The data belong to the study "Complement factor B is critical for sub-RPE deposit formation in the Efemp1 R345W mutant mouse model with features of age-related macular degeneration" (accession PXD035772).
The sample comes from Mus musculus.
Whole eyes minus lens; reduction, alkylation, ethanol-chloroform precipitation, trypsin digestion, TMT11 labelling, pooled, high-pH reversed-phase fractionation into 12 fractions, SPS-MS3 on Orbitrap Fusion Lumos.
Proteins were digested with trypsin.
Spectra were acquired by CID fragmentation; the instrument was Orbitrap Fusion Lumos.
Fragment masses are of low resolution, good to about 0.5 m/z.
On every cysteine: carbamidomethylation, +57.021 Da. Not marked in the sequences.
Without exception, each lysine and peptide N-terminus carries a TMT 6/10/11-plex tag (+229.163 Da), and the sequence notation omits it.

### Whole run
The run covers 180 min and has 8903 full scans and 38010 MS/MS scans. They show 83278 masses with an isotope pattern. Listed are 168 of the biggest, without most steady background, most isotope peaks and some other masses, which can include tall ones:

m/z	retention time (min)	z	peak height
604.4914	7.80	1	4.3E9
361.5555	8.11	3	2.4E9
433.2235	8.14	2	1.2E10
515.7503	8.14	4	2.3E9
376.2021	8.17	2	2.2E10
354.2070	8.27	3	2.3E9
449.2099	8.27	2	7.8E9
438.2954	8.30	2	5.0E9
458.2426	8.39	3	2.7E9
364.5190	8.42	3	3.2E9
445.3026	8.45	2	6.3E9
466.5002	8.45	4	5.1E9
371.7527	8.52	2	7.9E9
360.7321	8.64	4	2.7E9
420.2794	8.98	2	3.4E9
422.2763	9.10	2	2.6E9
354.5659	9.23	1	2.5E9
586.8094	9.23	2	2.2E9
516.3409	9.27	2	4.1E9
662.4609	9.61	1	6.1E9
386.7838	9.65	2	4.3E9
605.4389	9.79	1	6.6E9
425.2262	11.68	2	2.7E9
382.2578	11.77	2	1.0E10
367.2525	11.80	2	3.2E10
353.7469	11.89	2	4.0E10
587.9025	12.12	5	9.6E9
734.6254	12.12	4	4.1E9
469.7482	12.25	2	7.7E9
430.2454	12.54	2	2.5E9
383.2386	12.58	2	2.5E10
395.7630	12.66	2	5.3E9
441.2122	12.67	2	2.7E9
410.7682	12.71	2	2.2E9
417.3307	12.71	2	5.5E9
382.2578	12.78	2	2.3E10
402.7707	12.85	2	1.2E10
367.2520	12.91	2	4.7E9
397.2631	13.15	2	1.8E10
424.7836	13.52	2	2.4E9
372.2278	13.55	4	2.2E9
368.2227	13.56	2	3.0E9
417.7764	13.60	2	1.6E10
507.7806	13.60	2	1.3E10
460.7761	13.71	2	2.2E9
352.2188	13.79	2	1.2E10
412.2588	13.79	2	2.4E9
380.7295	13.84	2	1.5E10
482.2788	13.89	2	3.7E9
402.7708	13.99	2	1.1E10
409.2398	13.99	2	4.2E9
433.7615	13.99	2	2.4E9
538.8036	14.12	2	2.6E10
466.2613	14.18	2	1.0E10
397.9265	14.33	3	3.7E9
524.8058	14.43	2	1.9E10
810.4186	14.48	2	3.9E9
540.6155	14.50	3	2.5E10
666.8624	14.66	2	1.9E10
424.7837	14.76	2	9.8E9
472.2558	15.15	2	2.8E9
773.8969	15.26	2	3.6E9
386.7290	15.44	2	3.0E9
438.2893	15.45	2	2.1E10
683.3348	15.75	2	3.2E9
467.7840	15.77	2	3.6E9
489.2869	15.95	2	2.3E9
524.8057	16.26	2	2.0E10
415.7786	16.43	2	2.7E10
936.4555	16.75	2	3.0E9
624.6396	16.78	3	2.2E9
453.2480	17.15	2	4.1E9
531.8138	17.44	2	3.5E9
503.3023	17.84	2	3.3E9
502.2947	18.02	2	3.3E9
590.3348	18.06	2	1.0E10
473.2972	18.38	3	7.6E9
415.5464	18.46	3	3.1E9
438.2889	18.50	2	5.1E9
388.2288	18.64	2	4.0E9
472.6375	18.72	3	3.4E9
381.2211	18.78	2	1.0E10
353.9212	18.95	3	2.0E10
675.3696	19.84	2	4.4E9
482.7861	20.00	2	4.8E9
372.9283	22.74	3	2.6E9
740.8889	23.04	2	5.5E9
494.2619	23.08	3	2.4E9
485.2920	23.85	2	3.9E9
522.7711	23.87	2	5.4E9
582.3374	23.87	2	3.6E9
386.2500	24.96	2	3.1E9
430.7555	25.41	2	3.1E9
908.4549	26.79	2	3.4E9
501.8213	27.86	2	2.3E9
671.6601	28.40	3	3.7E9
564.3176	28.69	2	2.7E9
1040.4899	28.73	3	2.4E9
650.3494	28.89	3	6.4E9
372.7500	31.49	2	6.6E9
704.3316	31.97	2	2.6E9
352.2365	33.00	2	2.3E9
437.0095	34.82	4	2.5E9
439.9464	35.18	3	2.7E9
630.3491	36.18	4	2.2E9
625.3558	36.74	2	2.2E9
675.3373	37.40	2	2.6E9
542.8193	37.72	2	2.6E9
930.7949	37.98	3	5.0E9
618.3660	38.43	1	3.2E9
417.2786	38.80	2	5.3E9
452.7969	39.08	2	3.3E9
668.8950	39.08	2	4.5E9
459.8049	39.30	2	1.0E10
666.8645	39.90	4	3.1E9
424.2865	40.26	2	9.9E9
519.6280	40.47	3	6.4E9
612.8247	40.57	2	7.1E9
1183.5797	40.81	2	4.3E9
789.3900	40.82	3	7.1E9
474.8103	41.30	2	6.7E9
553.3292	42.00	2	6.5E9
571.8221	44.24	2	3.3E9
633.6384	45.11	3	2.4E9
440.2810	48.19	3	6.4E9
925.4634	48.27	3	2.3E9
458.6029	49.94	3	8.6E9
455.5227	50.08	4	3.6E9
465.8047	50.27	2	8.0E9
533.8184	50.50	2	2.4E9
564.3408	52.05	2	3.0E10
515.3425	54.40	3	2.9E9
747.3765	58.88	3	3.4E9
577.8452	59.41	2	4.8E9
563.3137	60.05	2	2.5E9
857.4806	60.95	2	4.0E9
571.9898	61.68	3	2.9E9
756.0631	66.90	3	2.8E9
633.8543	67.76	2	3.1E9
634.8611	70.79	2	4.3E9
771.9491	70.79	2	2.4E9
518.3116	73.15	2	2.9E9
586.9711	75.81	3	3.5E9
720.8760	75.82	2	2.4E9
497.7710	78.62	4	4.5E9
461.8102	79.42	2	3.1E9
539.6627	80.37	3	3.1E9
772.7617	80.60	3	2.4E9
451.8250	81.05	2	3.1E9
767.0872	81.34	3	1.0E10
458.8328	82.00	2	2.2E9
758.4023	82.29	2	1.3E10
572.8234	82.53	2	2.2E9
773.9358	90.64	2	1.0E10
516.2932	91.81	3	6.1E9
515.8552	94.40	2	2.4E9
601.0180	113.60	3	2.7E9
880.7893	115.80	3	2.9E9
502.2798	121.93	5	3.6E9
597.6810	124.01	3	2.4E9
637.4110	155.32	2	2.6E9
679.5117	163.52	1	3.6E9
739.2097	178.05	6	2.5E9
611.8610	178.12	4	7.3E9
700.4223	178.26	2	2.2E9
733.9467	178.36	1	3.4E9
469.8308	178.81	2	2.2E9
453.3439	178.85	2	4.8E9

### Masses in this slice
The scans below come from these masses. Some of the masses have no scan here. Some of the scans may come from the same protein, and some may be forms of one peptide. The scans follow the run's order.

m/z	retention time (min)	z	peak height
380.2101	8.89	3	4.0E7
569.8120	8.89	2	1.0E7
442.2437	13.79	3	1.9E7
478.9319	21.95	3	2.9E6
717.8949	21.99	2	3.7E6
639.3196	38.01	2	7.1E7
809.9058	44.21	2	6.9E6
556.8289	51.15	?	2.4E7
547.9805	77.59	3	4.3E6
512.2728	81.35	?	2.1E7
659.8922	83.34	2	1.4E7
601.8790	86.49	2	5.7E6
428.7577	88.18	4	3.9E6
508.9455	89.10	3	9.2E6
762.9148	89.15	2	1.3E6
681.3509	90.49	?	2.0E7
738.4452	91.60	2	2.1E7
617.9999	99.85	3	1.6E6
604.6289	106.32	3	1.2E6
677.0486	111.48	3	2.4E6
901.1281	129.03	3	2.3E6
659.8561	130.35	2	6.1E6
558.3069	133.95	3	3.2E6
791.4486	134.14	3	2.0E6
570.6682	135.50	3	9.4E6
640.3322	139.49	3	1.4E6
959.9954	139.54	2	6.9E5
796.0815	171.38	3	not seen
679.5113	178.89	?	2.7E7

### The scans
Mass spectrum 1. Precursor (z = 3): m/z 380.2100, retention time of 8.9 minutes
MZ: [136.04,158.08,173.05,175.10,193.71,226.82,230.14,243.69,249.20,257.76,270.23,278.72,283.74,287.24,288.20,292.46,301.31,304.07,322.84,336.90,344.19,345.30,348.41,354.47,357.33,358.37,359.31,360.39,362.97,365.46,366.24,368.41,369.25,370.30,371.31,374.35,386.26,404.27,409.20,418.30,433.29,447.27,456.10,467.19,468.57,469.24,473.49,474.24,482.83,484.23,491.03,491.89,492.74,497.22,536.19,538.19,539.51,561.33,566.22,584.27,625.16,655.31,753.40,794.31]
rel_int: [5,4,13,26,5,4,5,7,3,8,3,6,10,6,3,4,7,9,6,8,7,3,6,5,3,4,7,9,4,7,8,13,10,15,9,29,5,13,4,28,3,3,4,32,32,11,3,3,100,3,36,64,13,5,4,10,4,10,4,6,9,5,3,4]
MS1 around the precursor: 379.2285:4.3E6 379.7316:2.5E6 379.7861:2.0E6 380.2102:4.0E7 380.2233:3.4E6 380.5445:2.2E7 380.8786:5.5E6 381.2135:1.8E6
Candidate sequences: {"RQSAYER": 0.98}
Protein: IQ motif and SEC7 domain-containing protein 1 (Iqsec1, Q8R0S2)
Annotated peaks: {"immonium Y": 136.04, "y1-NH3": 158.08, "y1": 175.10, "b2++": 257.76, "y2": 304.07, "precursor-H2O+++": 374.35, "b1": 386.26, "b5++": 418.30, "y3": 467.19, "b6++": 482.83, "b2-NH3": 497.22, "y4": 538.19, "b3-NH3": 584.27, "y5": 625.16, "y6": 753.40}

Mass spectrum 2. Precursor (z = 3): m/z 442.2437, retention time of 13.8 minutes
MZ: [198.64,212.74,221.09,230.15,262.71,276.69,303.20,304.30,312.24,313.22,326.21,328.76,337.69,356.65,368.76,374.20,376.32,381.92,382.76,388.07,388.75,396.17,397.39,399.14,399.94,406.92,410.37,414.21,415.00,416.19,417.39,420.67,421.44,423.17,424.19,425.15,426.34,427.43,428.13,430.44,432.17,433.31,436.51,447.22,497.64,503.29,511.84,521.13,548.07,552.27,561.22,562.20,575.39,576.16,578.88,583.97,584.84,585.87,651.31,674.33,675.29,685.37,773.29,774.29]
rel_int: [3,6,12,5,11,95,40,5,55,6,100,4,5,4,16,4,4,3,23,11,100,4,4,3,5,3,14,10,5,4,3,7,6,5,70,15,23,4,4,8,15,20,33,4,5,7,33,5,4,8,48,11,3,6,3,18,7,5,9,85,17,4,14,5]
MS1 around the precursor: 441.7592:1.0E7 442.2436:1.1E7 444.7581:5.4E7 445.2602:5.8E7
Candidate sequences: {"GHQVIEEQR": 0.99}
Protein: Pleckstrin homology-like domain family B member 1 (Phldb1, Q6PDH0)
Annotated peaks: {"b3++": 276.69, "y2": 303.20, "b4++": 326.21, "y5++": 337.69, "b5++": 382.76, "y3-H2O": 414.21, "b2": 424.19, "b2 isotope": 425.15, "y3": 432.17, "precursor-H2O+++": 436.51, "b6++": 447.22, "b7++": 511.84, "b3": 552.27, "y4": 561.22, "y4 isotope": 562.20, "b4": 651.31, "y5": 674.33, "y5 isotope": 675.29, "y6": 773.29, "y6 isotope": 774.29}

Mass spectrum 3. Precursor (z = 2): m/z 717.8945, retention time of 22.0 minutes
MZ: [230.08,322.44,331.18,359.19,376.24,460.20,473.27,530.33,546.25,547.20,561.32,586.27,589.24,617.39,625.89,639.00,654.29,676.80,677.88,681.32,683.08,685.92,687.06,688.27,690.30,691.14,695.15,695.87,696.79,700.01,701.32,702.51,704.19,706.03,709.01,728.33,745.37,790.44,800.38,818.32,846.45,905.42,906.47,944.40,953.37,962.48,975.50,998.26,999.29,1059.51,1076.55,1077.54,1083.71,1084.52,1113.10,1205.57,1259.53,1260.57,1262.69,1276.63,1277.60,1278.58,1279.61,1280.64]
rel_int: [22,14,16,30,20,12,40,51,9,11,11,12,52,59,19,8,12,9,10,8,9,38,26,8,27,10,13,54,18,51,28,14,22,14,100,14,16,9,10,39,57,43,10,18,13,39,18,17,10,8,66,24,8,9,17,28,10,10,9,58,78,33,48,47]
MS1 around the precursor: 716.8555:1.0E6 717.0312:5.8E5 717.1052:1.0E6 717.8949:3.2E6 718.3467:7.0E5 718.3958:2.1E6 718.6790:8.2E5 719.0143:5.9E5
Candidate sequences: {"ETETQSGPK": 0.99}
Protein: tRNA 2'-phosphotransferase 1 (Trpt1, Q8K3A2)
Annotated peaks: {"a1": 331.18, "b1": 359.19, "y1": 376.24, "b2": 460.20, "y2": 473.27, "y3": 530.33, "a3": 561.32, "b3": 589.24, "y4": 617.39, "b4": 690.30, "b4 isotope": 691.14, "precursor-H2O++": 709.01, "y5": 745.37, "b5-H2O": 800.38, "b5": 818.32, "y6": 846.45, "b6": 905.42, "b6 isotope": 906.47, "b7-H2O": 944.40, "b7": 962.48, "y7": 975.50, "b8": 1059.51, "y8": 1076.55, "y8 isotope": 1077.54}

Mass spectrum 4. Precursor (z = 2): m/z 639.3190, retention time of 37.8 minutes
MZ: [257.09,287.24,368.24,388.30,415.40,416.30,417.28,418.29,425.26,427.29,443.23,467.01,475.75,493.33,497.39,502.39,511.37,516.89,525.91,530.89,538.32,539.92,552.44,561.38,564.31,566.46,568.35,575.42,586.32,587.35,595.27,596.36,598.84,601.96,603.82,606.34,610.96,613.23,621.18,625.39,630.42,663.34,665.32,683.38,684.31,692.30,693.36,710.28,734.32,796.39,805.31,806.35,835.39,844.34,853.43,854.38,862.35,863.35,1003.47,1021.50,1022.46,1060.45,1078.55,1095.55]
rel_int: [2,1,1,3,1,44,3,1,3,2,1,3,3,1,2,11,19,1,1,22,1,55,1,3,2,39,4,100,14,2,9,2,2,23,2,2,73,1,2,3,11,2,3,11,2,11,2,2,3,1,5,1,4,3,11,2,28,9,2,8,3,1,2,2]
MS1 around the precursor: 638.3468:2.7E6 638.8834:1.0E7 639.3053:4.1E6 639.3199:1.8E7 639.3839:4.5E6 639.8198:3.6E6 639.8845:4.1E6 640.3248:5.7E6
Candidate sequences: no peptide assigned

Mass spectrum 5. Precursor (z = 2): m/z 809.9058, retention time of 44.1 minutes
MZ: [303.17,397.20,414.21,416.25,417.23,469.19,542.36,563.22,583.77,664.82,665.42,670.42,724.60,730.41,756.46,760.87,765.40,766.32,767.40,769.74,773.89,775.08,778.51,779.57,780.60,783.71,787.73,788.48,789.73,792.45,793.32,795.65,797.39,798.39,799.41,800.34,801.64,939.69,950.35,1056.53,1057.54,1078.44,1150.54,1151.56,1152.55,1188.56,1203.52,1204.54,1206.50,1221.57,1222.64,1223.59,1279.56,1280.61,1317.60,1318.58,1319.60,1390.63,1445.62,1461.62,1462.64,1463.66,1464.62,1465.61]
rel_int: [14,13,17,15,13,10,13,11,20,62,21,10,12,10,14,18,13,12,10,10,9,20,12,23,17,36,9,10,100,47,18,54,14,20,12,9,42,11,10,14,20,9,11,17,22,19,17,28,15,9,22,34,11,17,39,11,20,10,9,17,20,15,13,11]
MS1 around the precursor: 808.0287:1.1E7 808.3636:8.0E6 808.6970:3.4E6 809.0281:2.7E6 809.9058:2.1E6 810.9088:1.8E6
Candidate sequences: {"ALQQEQEMEQR": 0.90}
Protein: Transcriptional repressor p66 alpha (Gatad2a, Q8CHY6)
Annotated peaks: {"y2": 303.17, "b2": 414.21, "b3": 542.36, "y4": 563.22, "b4": 670.42, "b7": 1056.53, "y9-NH3": 1188.56}

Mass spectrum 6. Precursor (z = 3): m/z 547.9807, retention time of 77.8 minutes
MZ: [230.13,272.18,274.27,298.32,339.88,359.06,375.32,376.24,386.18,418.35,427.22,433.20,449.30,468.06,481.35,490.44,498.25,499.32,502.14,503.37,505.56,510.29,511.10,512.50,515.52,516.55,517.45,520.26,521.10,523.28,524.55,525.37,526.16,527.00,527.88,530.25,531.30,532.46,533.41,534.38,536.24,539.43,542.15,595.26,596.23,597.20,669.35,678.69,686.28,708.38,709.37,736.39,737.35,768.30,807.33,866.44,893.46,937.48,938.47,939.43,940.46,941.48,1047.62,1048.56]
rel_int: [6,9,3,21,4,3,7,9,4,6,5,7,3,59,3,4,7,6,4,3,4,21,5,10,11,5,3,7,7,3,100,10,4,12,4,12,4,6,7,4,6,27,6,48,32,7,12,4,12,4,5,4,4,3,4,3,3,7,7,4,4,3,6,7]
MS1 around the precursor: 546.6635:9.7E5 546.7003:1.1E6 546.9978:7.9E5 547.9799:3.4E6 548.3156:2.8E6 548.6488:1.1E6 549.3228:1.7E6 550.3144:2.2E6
Candidate sequences: {"PHTLAGQLPPEPR": 0.99}
Protein: Extracellular matrix protein 1 (Ecm1, Q61508)
Annotated peaks: {"y2": 272.18, "y5++": 298.32, "b7++": 468.06, "y4": 498.25, "b8-H2O++": 515.52, "b8++": 524.55, "y10-H2O++": 530.25, "y10++": 539.43, "y5": 595.26, "b11++": 686.28, "y6": 708.38, "y8": 893.46, "b8": 1047.62}

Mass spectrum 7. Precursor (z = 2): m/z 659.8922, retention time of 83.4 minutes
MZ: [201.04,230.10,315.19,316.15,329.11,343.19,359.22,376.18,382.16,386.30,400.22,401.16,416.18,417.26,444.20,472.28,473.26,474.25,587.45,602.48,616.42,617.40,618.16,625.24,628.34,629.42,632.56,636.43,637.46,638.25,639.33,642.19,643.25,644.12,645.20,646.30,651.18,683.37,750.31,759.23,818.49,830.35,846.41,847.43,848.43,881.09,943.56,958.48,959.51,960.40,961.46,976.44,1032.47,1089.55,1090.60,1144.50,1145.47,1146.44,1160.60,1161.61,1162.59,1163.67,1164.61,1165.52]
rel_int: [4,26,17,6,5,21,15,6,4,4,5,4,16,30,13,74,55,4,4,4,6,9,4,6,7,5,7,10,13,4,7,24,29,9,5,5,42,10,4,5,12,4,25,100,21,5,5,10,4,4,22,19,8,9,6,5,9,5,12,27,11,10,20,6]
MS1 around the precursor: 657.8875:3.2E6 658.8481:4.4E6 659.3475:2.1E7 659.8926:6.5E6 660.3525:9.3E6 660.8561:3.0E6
Candidate sequences: {"IEPNYPK": 0.99}
Protein: Coronin-2B (Coro2b, Q8BH44)
Annotated peaks: {"a1": 315.19, "b1": 343.19, "y1-NH3": 359.22, "y1": 376.18, "a2": 444.20, "b2": 472.28, "y3": 636.43, "precursor-H2O++": 651.18, "b4": 683.37, "y4": 750.31, "y5-NH3": 830.35, "b5": 846.41, "y5": 847.43, "y5 isotope": 848.43, "b6": 943.56, "y6-H2O": 958.48, "y6": 976.44}

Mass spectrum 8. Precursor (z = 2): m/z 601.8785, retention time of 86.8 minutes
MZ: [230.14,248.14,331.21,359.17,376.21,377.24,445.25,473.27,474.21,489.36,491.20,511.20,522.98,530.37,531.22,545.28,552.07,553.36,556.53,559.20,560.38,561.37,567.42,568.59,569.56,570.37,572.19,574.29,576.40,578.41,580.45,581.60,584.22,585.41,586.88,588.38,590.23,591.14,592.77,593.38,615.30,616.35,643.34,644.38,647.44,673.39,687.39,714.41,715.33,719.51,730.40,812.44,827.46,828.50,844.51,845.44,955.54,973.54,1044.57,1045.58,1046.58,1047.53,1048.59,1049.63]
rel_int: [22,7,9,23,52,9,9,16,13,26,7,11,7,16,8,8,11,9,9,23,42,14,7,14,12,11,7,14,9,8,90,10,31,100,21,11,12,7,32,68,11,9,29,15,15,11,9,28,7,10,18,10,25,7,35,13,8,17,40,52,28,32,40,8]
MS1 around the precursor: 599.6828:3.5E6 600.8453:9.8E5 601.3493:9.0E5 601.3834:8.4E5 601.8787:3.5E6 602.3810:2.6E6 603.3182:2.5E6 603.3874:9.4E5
Candidate sequences: {"ENGLALK": 0.99}
Protein: 4'-phosphopantetheine phosphatase (Pank4, Q80YV4)
Annotated peaks: {"a1": 331.21, "b1": 359.17, "y1": 376.21, "y1 isotope": 377.24, "a2": 445.25, "b2": 473.27, "y2": 489.36, "b3": 530.37, "y3": 560.38, "y3 isotope": 561.37, "precursor-H2O++": 592.77, "b4": 643.34, "b4 isotope": 644.38, "y4": 673.39, "b5": 714.41, "b5 isotope": 715.33, "y5": 730.40, "b6": 827.46, "b6 isotope": 828.50, "y6": 844.51, "y6 isotope": 845.44}

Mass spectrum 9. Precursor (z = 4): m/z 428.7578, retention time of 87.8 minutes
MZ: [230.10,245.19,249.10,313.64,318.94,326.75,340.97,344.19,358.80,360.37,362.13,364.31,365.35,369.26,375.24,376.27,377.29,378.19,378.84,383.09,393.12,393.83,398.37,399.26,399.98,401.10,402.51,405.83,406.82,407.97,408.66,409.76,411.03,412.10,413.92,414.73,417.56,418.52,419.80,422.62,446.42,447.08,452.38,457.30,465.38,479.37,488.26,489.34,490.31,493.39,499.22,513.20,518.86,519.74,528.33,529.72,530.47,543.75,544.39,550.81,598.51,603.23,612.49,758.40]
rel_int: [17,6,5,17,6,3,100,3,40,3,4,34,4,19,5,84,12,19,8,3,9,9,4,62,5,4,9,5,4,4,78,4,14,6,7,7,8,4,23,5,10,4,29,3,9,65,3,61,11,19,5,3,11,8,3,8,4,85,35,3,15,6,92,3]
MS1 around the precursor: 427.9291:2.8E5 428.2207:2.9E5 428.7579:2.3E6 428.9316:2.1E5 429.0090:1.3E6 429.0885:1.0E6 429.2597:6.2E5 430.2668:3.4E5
Candidate sequences: {"IRLDTEEHLK": 0.99}
Protein: Polyribonucleotide nucleotidyltransferase 1, mitochondrial (Pnpt1, Q8K1R3)
Annotated peaks: {"y3++": 313.64, "b4++": 364.31, "y1": 376.27, "y1 isotope": 377.29, "y4++": 378.19, "b8+++": 408.66, "b9+++": 446.42, "b6++": 479.37, "y2": 489.34, "y2 isotope": 490.31, "y6++": 493.39, "b2": 499.22, "b7++": 543.75, "y7++": 550.81, "y8-H2O++": 598.51, "b3 or b8++": 612.49}

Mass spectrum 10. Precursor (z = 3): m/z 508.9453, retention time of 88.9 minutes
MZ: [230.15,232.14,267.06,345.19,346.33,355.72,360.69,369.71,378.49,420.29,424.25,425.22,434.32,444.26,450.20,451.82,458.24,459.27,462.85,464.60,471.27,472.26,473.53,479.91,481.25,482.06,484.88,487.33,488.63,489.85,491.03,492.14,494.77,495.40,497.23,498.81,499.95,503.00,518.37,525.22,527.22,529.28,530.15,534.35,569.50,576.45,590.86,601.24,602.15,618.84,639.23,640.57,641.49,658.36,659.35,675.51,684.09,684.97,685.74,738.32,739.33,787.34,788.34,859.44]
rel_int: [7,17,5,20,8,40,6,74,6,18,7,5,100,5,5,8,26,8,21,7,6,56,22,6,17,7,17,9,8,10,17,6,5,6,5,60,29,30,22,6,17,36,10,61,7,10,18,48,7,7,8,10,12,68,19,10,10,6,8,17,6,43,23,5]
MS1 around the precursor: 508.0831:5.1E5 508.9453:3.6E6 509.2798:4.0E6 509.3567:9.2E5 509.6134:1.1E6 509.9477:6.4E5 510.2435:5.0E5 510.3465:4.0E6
Candidate sequences: {"LEEHEEALLGR": 0.99}
Protein: Golgb1 protein (Golgb1, B2RWW2)
Annotated peaks: {"y2": 232.14, "y3": 345.19, "b4++": 369.71, "b5++": 434.32, "a2": 444.26, "y4": 458.24, "y4 isotope": 459.27, "y8++": 462.85, "b2": 472.26, "b6-H2O++": 489.85, "b6++": 498.81, "precursor-H2O+++": 503.00, "y9-H2O++": 518.37, "b7-H2O++": 525.22, "y9++": 527.22, "y5": 529.28, "y5 isotope": 530.15, "b7++": 534.35, "b8++": 590.86, "b3": 601.24, "b3 isotope": 602.15, "y6": 658.36, "y6 isotope": 659.35, "b4": 738.32, "b4 isotope": 739.33, "y7": 787.34, "y7 isotope": 788.34}

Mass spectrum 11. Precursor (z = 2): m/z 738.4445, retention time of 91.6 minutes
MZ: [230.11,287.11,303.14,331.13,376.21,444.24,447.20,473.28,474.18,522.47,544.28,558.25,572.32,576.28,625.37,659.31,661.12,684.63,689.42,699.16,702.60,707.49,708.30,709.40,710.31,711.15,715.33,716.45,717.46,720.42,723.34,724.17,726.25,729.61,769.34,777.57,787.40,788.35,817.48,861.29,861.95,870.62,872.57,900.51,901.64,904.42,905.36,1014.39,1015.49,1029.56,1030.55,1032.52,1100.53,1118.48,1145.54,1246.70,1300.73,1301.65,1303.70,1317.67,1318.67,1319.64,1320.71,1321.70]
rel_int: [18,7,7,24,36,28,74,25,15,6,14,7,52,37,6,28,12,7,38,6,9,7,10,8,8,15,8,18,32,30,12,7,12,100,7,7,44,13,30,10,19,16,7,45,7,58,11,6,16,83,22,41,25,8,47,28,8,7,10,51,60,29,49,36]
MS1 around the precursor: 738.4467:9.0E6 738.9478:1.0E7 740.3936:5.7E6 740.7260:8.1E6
Candidate sequences: {"TLQSQLEAK": 0.99}
Protein: Golgb1 protein (Golgb1, B2RWW2)
Annotated peaks: {"a1": 303.14, "b1": 331.13, "y1": 376.21, "b2": 444.24, "y2": 447.20, "a3": 544.28, "y3-H2O": 558.25, "b3": 572.32, "y3": 576.28, "b4": 659.31, "y4": 689.42, "precursor-H2O++": 729.61, "b5-H2O": 769.34, "b5": 787.40, "b5 isotope": 788.35, "y5": 817.48, "a6": 872.57, "b6": 900.51, "b6 isotope": 901.64, "y6": 904.42, "y6 isotope": 905.36, "y7-H2O": 1014.39, "y7-NH3": 1015.49, "b7": 1029.56, "b7 isotope": 1030.55, "y7": 1032.52, "b8": 1100.53, "y8": 1145.54}

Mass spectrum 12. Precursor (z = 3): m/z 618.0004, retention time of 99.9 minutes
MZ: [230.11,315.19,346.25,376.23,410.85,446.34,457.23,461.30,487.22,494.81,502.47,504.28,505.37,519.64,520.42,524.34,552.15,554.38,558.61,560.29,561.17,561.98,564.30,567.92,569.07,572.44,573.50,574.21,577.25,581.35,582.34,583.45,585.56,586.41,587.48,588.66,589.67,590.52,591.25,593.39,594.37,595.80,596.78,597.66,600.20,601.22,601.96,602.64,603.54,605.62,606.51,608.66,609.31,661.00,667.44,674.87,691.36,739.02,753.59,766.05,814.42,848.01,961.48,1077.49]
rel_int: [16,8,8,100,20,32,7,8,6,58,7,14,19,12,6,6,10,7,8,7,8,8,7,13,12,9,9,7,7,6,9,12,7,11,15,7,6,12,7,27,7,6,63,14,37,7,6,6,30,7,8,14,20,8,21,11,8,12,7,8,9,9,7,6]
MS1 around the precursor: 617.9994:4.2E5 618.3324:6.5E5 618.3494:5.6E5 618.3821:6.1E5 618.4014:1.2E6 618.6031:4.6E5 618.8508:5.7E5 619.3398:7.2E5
Candidate sequences: {"NIPHEAFM[Oxidation]YQK": 0.99}
Protein: 4'-phosphopantetheine phosphatase (Pank4, Q80YV4)
Annotated peaks: {"b4++": 346.25, "y1": 376.23, "b5++": 410.85, "b6++": 446.34, "b2": 457.23, "y2": 504.28, "b7++": 519.64, "b3": 554.38, "y7-H2O++": 572.44, "y7++": 581.35, "b8++": 593.39, "y3": 667.44, "b9++": 674.87, "b4": 691.36, "b10++": 739.02, "y4": 814.42, "y5": 961.48}

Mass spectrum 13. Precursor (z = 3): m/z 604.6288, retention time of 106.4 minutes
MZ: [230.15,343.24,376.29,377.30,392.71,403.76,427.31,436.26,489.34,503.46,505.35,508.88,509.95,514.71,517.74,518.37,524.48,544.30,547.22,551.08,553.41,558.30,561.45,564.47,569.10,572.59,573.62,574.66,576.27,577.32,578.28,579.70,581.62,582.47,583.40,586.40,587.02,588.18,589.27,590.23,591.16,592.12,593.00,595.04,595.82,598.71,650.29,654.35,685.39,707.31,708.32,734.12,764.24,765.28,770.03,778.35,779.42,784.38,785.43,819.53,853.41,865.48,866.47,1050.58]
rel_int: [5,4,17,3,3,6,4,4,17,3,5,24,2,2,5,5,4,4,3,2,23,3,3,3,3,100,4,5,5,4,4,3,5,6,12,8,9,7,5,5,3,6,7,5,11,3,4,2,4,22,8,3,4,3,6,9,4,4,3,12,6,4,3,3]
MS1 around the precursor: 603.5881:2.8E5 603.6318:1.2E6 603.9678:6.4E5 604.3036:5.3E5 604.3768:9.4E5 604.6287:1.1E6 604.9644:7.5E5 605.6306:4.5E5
Candidate sequences: {"NPDEVSYAGDNFVR": 0.90}
Protein: Pre-mRNA-splicing factor SLU7 (Slu7, Q8BHJ9)
Annotated peaks: {"b7-H2O++": 508.88, "y9++": 514.71, "b8++": 553.41, "y10++": 564.47, "b9-H2O++": 572.59, "y5": 650.29, "b4": 685.39, "y6": 707.31, "y6 isotope": 708.32, "y7": 778.35, "y7 isotope": 779.42, "b5": 784.38, "b13++": 819.53, "b6-H2O": 853.41}

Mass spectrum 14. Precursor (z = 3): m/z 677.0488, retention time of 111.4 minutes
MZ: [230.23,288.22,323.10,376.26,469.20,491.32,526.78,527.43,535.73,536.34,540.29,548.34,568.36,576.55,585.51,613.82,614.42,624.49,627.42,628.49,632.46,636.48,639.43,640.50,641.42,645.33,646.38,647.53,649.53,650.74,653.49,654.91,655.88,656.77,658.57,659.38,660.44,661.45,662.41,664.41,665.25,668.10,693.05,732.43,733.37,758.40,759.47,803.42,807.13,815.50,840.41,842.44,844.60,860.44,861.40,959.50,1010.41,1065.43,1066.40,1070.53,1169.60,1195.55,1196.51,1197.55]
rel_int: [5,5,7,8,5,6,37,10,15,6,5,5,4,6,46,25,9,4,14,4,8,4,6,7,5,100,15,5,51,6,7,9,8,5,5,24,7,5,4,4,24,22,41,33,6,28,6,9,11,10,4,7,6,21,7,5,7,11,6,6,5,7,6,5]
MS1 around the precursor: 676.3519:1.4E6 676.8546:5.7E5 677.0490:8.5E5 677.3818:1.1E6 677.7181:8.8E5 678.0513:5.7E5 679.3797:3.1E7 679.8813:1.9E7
Candidate sequences: {"GVSSVVGPSAVGASPGDK": 0.99}
Protein: DIS3-like exonuclease 2 (Dis3l2, Q8CI75)
Annotated peaks: {"y1": 376.26, "y2": 491.32, "b10-H2O++": 526.78, "b10++": 535.73, "y3": 548.34, "b11++": 585.51, "b12++": 613.82, "y12-H2O++ or y4-H2O": 627.42, "y12++": 636.48, "y4": 645.33, "y4 isotope": 646.38, "b13++": 649.53, "b5": 659.38, "b5 isotope": 660.44, "b14++": 693.05, "y5": 732.43, "y5 isotope": 733.37, "b6": 758.40, "b6 isotope": 759.47, "y6": 803.42, "b7": 815.50, "y7-H2O": 842.44, "y7": 860.44, "y7 isotope": 861.40, "y8": 959.50, "b10": 1070.53, "b11": 1169.60}

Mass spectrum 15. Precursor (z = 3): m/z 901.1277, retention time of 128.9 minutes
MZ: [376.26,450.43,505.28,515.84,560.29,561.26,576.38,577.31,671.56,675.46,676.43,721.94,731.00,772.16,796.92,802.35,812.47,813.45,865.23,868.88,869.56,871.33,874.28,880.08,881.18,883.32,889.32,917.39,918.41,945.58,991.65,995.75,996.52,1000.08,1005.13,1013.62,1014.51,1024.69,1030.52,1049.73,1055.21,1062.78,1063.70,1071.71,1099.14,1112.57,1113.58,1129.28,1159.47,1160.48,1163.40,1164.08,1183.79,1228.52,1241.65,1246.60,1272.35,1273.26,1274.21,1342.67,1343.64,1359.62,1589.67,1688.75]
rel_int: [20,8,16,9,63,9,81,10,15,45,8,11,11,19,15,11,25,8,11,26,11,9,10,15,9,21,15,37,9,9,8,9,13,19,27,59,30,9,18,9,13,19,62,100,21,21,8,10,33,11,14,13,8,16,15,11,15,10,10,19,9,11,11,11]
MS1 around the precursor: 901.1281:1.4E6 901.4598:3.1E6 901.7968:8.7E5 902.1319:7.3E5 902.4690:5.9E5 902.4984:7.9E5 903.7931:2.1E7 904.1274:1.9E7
Candidate sequences: {"NTN[Deamidated]GGQDLESLTEVNSHVAEK": 0.95}
Protein: Sciellin (Scel, Q9EQG3)
Annotated peaks: {"y1": 376.26, "y6++": 450.43, "y2": 505.28, "b8++": 515.84, "b3": 560.29, "b3 isotope": 561.26, "y3": 576.38, "y3 isotope": 577.31, "y4": 675.46, "y4 isotope": 676.43, "b12-H2O++": 721.94, "b12++": 731.00, "y12++": 772.16, "b6": 802.35, "y5": 812.47, "y5 isotope": 813.45, "b7": 917.39, "b7 isotope": 918.41, "b16++": 945.58, "y7-NH3": 996.52, "b17-H2O++": 1005.13, "y7": 1013.62, "b8": 1030.52, "b18++": 1063.70, "y18++": 1071.71, "b19++": 1099.14, "y8": 1112.57, "y8 isotope": 1113.58, "y19++": 1129.28, "b9": 1159.47, "b9 isotope": 1160.48, "b20++": 1163.40, "b10-H2O": 1228.52, "y9": 1241.65, "b10": 1246.60, "y10": 1342.67, "y10 isotope": 1343.64, "b11": 1359.62, "b13": 1589.67, "b14": 1688.75}

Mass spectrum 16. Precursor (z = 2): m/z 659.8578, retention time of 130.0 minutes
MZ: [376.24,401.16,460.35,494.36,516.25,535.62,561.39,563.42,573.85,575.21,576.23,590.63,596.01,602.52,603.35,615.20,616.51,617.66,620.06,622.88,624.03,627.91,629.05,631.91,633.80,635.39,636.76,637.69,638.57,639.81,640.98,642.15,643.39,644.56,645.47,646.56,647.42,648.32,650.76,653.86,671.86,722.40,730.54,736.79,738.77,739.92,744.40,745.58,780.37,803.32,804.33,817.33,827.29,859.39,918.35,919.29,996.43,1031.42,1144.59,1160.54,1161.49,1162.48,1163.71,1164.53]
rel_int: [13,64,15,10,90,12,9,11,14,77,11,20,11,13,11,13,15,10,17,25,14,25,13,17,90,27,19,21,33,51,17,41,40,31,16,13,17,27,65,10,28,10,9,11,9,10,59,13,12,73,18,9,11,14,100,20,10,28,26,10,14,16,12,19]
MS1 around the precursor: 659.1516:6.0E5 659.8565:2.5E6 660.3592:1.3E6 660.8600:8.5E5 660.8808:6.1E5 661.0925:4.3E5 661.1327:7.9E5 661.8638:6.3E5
Candidate sequences: {"TEDLDDIIR": 0.98}
Protein: Sciellin (Scel, Q9EQG3)
Annotated peaks: {"y3": 401.16, "y4": 516.25, "b3": 575.21, "b3 isotope": 576.23, "precursor-H2O++": 650.76, "y6": 744.40, "y6 isotope": 745.58, "b5": 803.32, "b5 isotope": 804.33, "y7": 859.39, "b6": 918.35, "b6 isotope": 919.29, "b7": 1031.42, "b8": 1144.59}

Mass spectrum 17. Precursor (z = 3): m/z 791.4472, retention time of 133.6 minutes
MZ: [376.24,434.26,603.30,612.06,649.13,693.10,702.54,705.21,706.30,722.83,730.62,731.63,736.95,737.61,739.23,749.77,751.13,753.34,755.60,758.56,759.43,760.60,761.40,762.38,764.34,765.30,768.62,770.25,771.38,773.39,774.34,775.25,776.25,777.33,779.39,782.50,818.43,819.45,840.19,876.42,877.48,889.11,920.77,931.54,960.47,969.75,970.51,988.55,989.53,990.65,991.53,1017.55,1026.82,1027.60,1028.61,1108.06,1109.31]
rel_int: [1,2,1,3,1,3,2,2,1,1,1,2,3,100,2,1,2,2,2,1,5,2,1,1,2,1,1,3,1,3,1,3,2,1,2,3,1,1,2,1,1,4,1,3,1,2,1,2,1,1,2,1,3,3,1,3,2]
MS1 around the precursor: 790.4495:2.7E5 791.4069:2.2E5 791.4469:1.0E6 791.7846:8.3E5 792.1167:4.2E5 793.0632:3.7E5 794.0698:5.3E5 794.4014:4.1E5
Candidate sequences: none found

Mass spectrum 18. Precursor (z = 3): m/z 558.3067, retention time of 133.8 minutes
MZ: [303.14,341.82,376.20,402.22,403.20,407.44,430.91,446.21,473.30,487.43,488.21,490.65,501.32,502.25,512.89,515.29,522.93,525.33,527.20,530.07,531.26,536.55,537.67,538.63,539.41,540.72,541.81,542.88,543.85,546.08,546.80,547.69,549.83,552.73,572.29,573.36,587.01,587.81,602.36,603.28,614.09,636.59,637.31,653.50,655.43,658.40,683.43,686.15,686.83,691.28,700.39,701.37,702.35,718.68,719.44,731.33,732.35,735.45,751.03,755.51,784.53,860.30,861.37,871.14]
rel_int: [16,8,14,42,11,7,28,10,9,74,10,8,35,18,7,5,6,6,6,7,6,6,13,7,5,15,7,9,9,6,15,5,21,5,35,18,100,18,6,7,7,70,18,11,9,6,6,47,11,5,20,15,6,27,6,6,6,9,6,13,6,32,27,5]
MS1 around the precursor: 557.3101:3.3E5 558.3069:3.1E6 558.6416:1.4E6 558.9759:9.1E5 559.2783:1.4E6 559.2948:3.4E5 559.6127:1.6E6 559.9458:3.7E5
Candidate sequences: {"TAAEEELQAVVQR": 0.99}
Protein: Golgb1 protein (Golgb1, B2RWW2)
Annotated peaks: {"y2": 303.14, "y3 or b2": 402.22, "y7++": 407.44, "b6++": 430.91, "b3": 473.30, "b7++": 487.43, "y4": 501.32, "y5": 572.29, "b9++": 587.01, "b4": 602.36, "y11++ or b10++": 636.59, "b11++": 686.15, "y6": 700.39, "b5": 731.33, "b6": 860.30}

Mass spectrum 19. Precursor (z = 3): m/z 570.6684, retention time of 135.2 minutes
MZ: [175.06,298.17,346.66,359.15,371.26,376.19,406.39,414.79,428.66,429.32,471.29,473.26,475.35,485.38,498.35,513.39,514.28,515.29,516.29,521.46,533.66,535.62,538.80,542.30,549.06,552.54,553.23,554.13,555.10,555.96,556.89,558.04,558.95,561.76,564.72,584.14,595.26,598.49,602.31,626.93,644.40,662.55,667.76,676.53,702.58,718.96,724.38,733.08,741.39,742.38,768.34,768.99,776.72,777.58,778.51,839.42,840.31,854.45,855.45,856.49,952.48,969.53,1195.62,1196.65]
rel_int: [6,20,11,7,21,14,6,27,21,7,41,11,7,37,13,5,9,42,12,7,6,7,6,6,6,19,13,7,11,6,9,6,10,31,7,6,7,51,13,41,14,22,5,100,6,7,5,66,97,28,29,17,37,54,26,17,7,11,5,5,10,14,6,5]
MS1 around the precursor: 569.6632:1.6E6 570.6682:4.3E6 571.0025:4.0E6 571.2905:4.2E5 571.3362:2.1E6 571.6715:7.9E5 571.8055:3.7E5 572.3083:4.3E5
Candidate sequences: {"ERPPFIPEGVIAR": 0.99}
Protein: GTP-binding protein 4 (Gtpbp4, Q99ME9)
Annotated peaks: {"y1": 175.06, "y7++": 371.26, "b5++": 428.66, "b6++": 485.38, "b2-NH3 or y5-NH3": 498.35, "y5 or b2": 515.29, "precursor-H2O+++": 564.72, "b3-NH3": 595.26, "y11++ or b8++": 598.49, "b9++": 626.93, "y6": 644.40, "y12++ or b10++": 676.53, "b11++": 733.08, "y7": 741.39, "y7 isotope": 742.38, "b12++": 768.34, "b5-NH3": 839.42, "b5-NH3 isotope": 840.31, "y8": 854.45, "y8 isotope": 855.45, "b5": 856.49, "b6-NH3": 952.48, "b6": 969.53}

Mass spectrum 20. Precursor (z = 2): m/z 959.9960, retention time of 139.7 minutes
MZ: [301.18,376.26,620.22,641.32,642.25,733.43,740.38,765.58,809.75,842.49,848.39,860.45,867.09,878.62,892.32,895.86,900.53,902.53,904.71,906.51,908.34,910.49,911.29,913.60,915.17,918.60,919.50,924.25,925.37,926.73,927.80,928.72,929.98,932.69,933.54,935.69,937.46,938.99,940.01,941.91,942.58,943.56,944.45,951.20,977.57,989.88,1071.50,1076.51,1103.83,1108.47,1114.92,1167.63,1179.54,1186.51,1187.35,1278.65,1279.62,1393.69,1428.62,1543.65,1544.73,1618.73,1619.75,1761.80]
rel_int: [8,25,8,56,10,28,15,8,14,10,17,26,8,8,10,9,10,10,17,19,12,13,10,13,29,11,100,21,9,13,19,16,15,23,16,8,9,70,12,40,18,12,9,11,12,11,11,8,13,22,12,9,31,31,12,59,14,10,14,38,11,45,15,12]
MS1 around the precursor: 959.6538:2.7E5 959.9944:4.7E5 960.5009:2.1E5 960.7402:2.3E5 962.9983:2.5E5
Candidate sequences: {"APQDVAMEDLEDK": 0.99}
Protein: Uncharacterized protein C11orf98 homolog (Q9D937)
Annotated peaks: {"b1": 301.18, "y1": 376.26, "y3": 620.22, "b4": 641.32, "b4 isotope": 642.25, "y4": 733.43, "b5": 740.38, "y5": 848.39, "b7": 942.58, "b7 isotope": 943.56, "precursor-H2O++": 951.20, "y6": 977.57, "b8": 1071.50, "y7": 1108.47, "y8": 1179.54, "b9": 1186.51, "b9 isotope": 1187.35, "y9": 1278.65, "y9 isotope": 1279.62, "y10": 1393.69, "b11": 1428.62, "b12": 1543.65, "b12 isotope": 1544.73, "y12": 1618.73, "y12 isotope": 1619.75}

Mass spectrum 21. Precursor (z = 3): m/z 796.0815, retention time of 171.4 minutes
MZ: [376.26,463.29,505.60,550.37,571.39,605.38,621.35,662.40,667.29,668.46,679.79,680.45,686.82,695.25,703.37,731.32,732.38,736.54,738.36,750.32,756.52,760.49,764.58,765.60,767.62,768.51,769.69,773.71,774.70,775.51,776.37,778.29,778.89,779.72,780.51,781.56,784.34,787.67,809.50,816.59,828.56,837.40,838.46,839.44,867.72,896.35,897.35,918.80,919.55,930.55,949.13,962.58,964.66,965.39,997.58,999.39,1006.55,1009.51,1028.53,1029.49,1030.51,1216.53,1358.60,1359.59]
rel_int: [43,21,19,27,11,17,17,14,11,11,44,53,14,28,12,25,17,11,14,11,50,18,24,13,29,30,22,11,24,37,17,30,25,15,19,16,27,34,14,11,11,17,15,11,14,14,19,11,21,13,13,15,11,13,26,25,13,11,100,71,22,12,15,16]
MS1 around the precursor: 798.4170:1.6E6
Candidate sequences: {"EVICPSIPGYGFSEASSK": 0.99}
Protein: Epoxide hydrolase 1 (Ephx1, Q9D379)
Annotated peaks: {"y1": 376.26, "y2": 463.29, "y3": 550.37, "b3": 571.39, "y4": 621.35, "y11++": 679.79, "a4": 703.37, "b4": 731.32, "y12++": 736.54, "y5": 750.32, "b12++": 775.51, "y14++ or b5": 828.56, "y6": 837.40, "b16++": 962.58, "b7": 1028.53, "b7 isotope": 1029.49, "y11": 1358.60}

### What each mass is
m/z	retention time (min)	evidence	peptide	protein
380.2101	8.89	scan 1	RQSAYER	Iqsec1
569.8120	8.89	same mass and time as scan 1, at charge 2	RQSAYER	Iqsec1
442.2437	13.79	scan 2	GHQVIEEQR	Phldb1
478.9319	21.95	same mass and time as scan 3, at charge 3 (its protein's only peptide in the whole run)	ETETQSGPK	Trpt1 (rests on one peptide)
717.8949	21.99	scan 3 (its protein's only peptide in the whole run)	ETETQSGPK	Trpt1 (rests on one peptide)
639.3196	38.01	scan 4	no label	-
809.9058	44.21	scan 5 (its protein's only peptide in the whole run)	ALQQEQEMEQR	Gatad2a (rests on one peptide)
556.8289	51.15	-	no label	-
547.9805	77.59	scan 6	PHTLAGQLPPEPR	Ecm1
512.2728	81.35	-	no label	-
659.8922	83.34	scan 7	IEPNYPK	Coro2b
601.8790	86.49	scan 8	ENGLALK	Pank4
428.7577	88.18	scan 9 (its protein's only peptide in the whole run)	IRLDTEEHLK	Pnpt1 (rests on one peptide)
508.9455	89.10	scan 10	LEEHEEALLGR	Golgb1
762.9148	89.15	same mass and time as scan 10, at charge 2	LEEHEEALLGR	Golgb1
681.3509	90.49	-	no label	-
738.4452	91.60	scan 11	TLQSQLEAK	Golgb1
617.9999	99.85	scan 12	NIPHEAFM[Oxidation]YQK	Pank4
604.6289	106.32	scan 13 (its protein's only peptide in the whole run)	NPDEVSYAGDNFVR	Slu7 (rests on one peptide)
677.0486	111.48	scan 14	GVSSVVGPSAVGASPGDK	Dis3l2
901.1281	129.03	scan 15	NTN[Deamidated]GGQDLESLTEVNSHVAEK	Scel
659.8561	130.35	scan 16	TEDLDDIIR	Scel
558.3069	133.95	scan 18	TAAEEELQAVVQR	Golgb1
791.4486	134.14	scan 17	no label	-
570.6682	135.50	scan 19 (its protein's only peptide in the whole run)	ERPPFIPEGVIAR	Gtpbp4 (rests on one peptide)
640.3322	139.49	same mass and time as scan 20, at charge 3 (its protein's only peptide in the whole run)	APQDVAMEDLEDK	Uncharacterized protein C11orf98 homolog (Q9D937) (rests on one peptide)
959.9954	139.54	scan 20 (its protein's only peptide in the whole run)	APQDVAMEDLEDK	Uncharacterized protein C11orf98 homolog (Q9D937) (rests on one peptide)
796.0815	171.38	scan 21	EVICPSIPGYGFSEASSK	Ephx1
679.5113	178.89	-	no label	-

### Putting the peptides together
- Scans 8 and 12: 2 peptides of 4'-phosphopantetheine phosphatase (Pank4, Q80YV4). These scans cover residues 161-171 and 530-536 of its 820 residues.
- Scans 10, 11 and 18: 3 peptides of Golgb1 protein (Golgb1, B2RWW2). These scans cover residues 269-279, 836-844 and 1078-1090 of its 3238 residues.
- Scans 15 and 16: 2 peptides of Sciellin (Scel, Q9EQG3). These scans cover residues 207-215 and 474-494 of its 652 residues.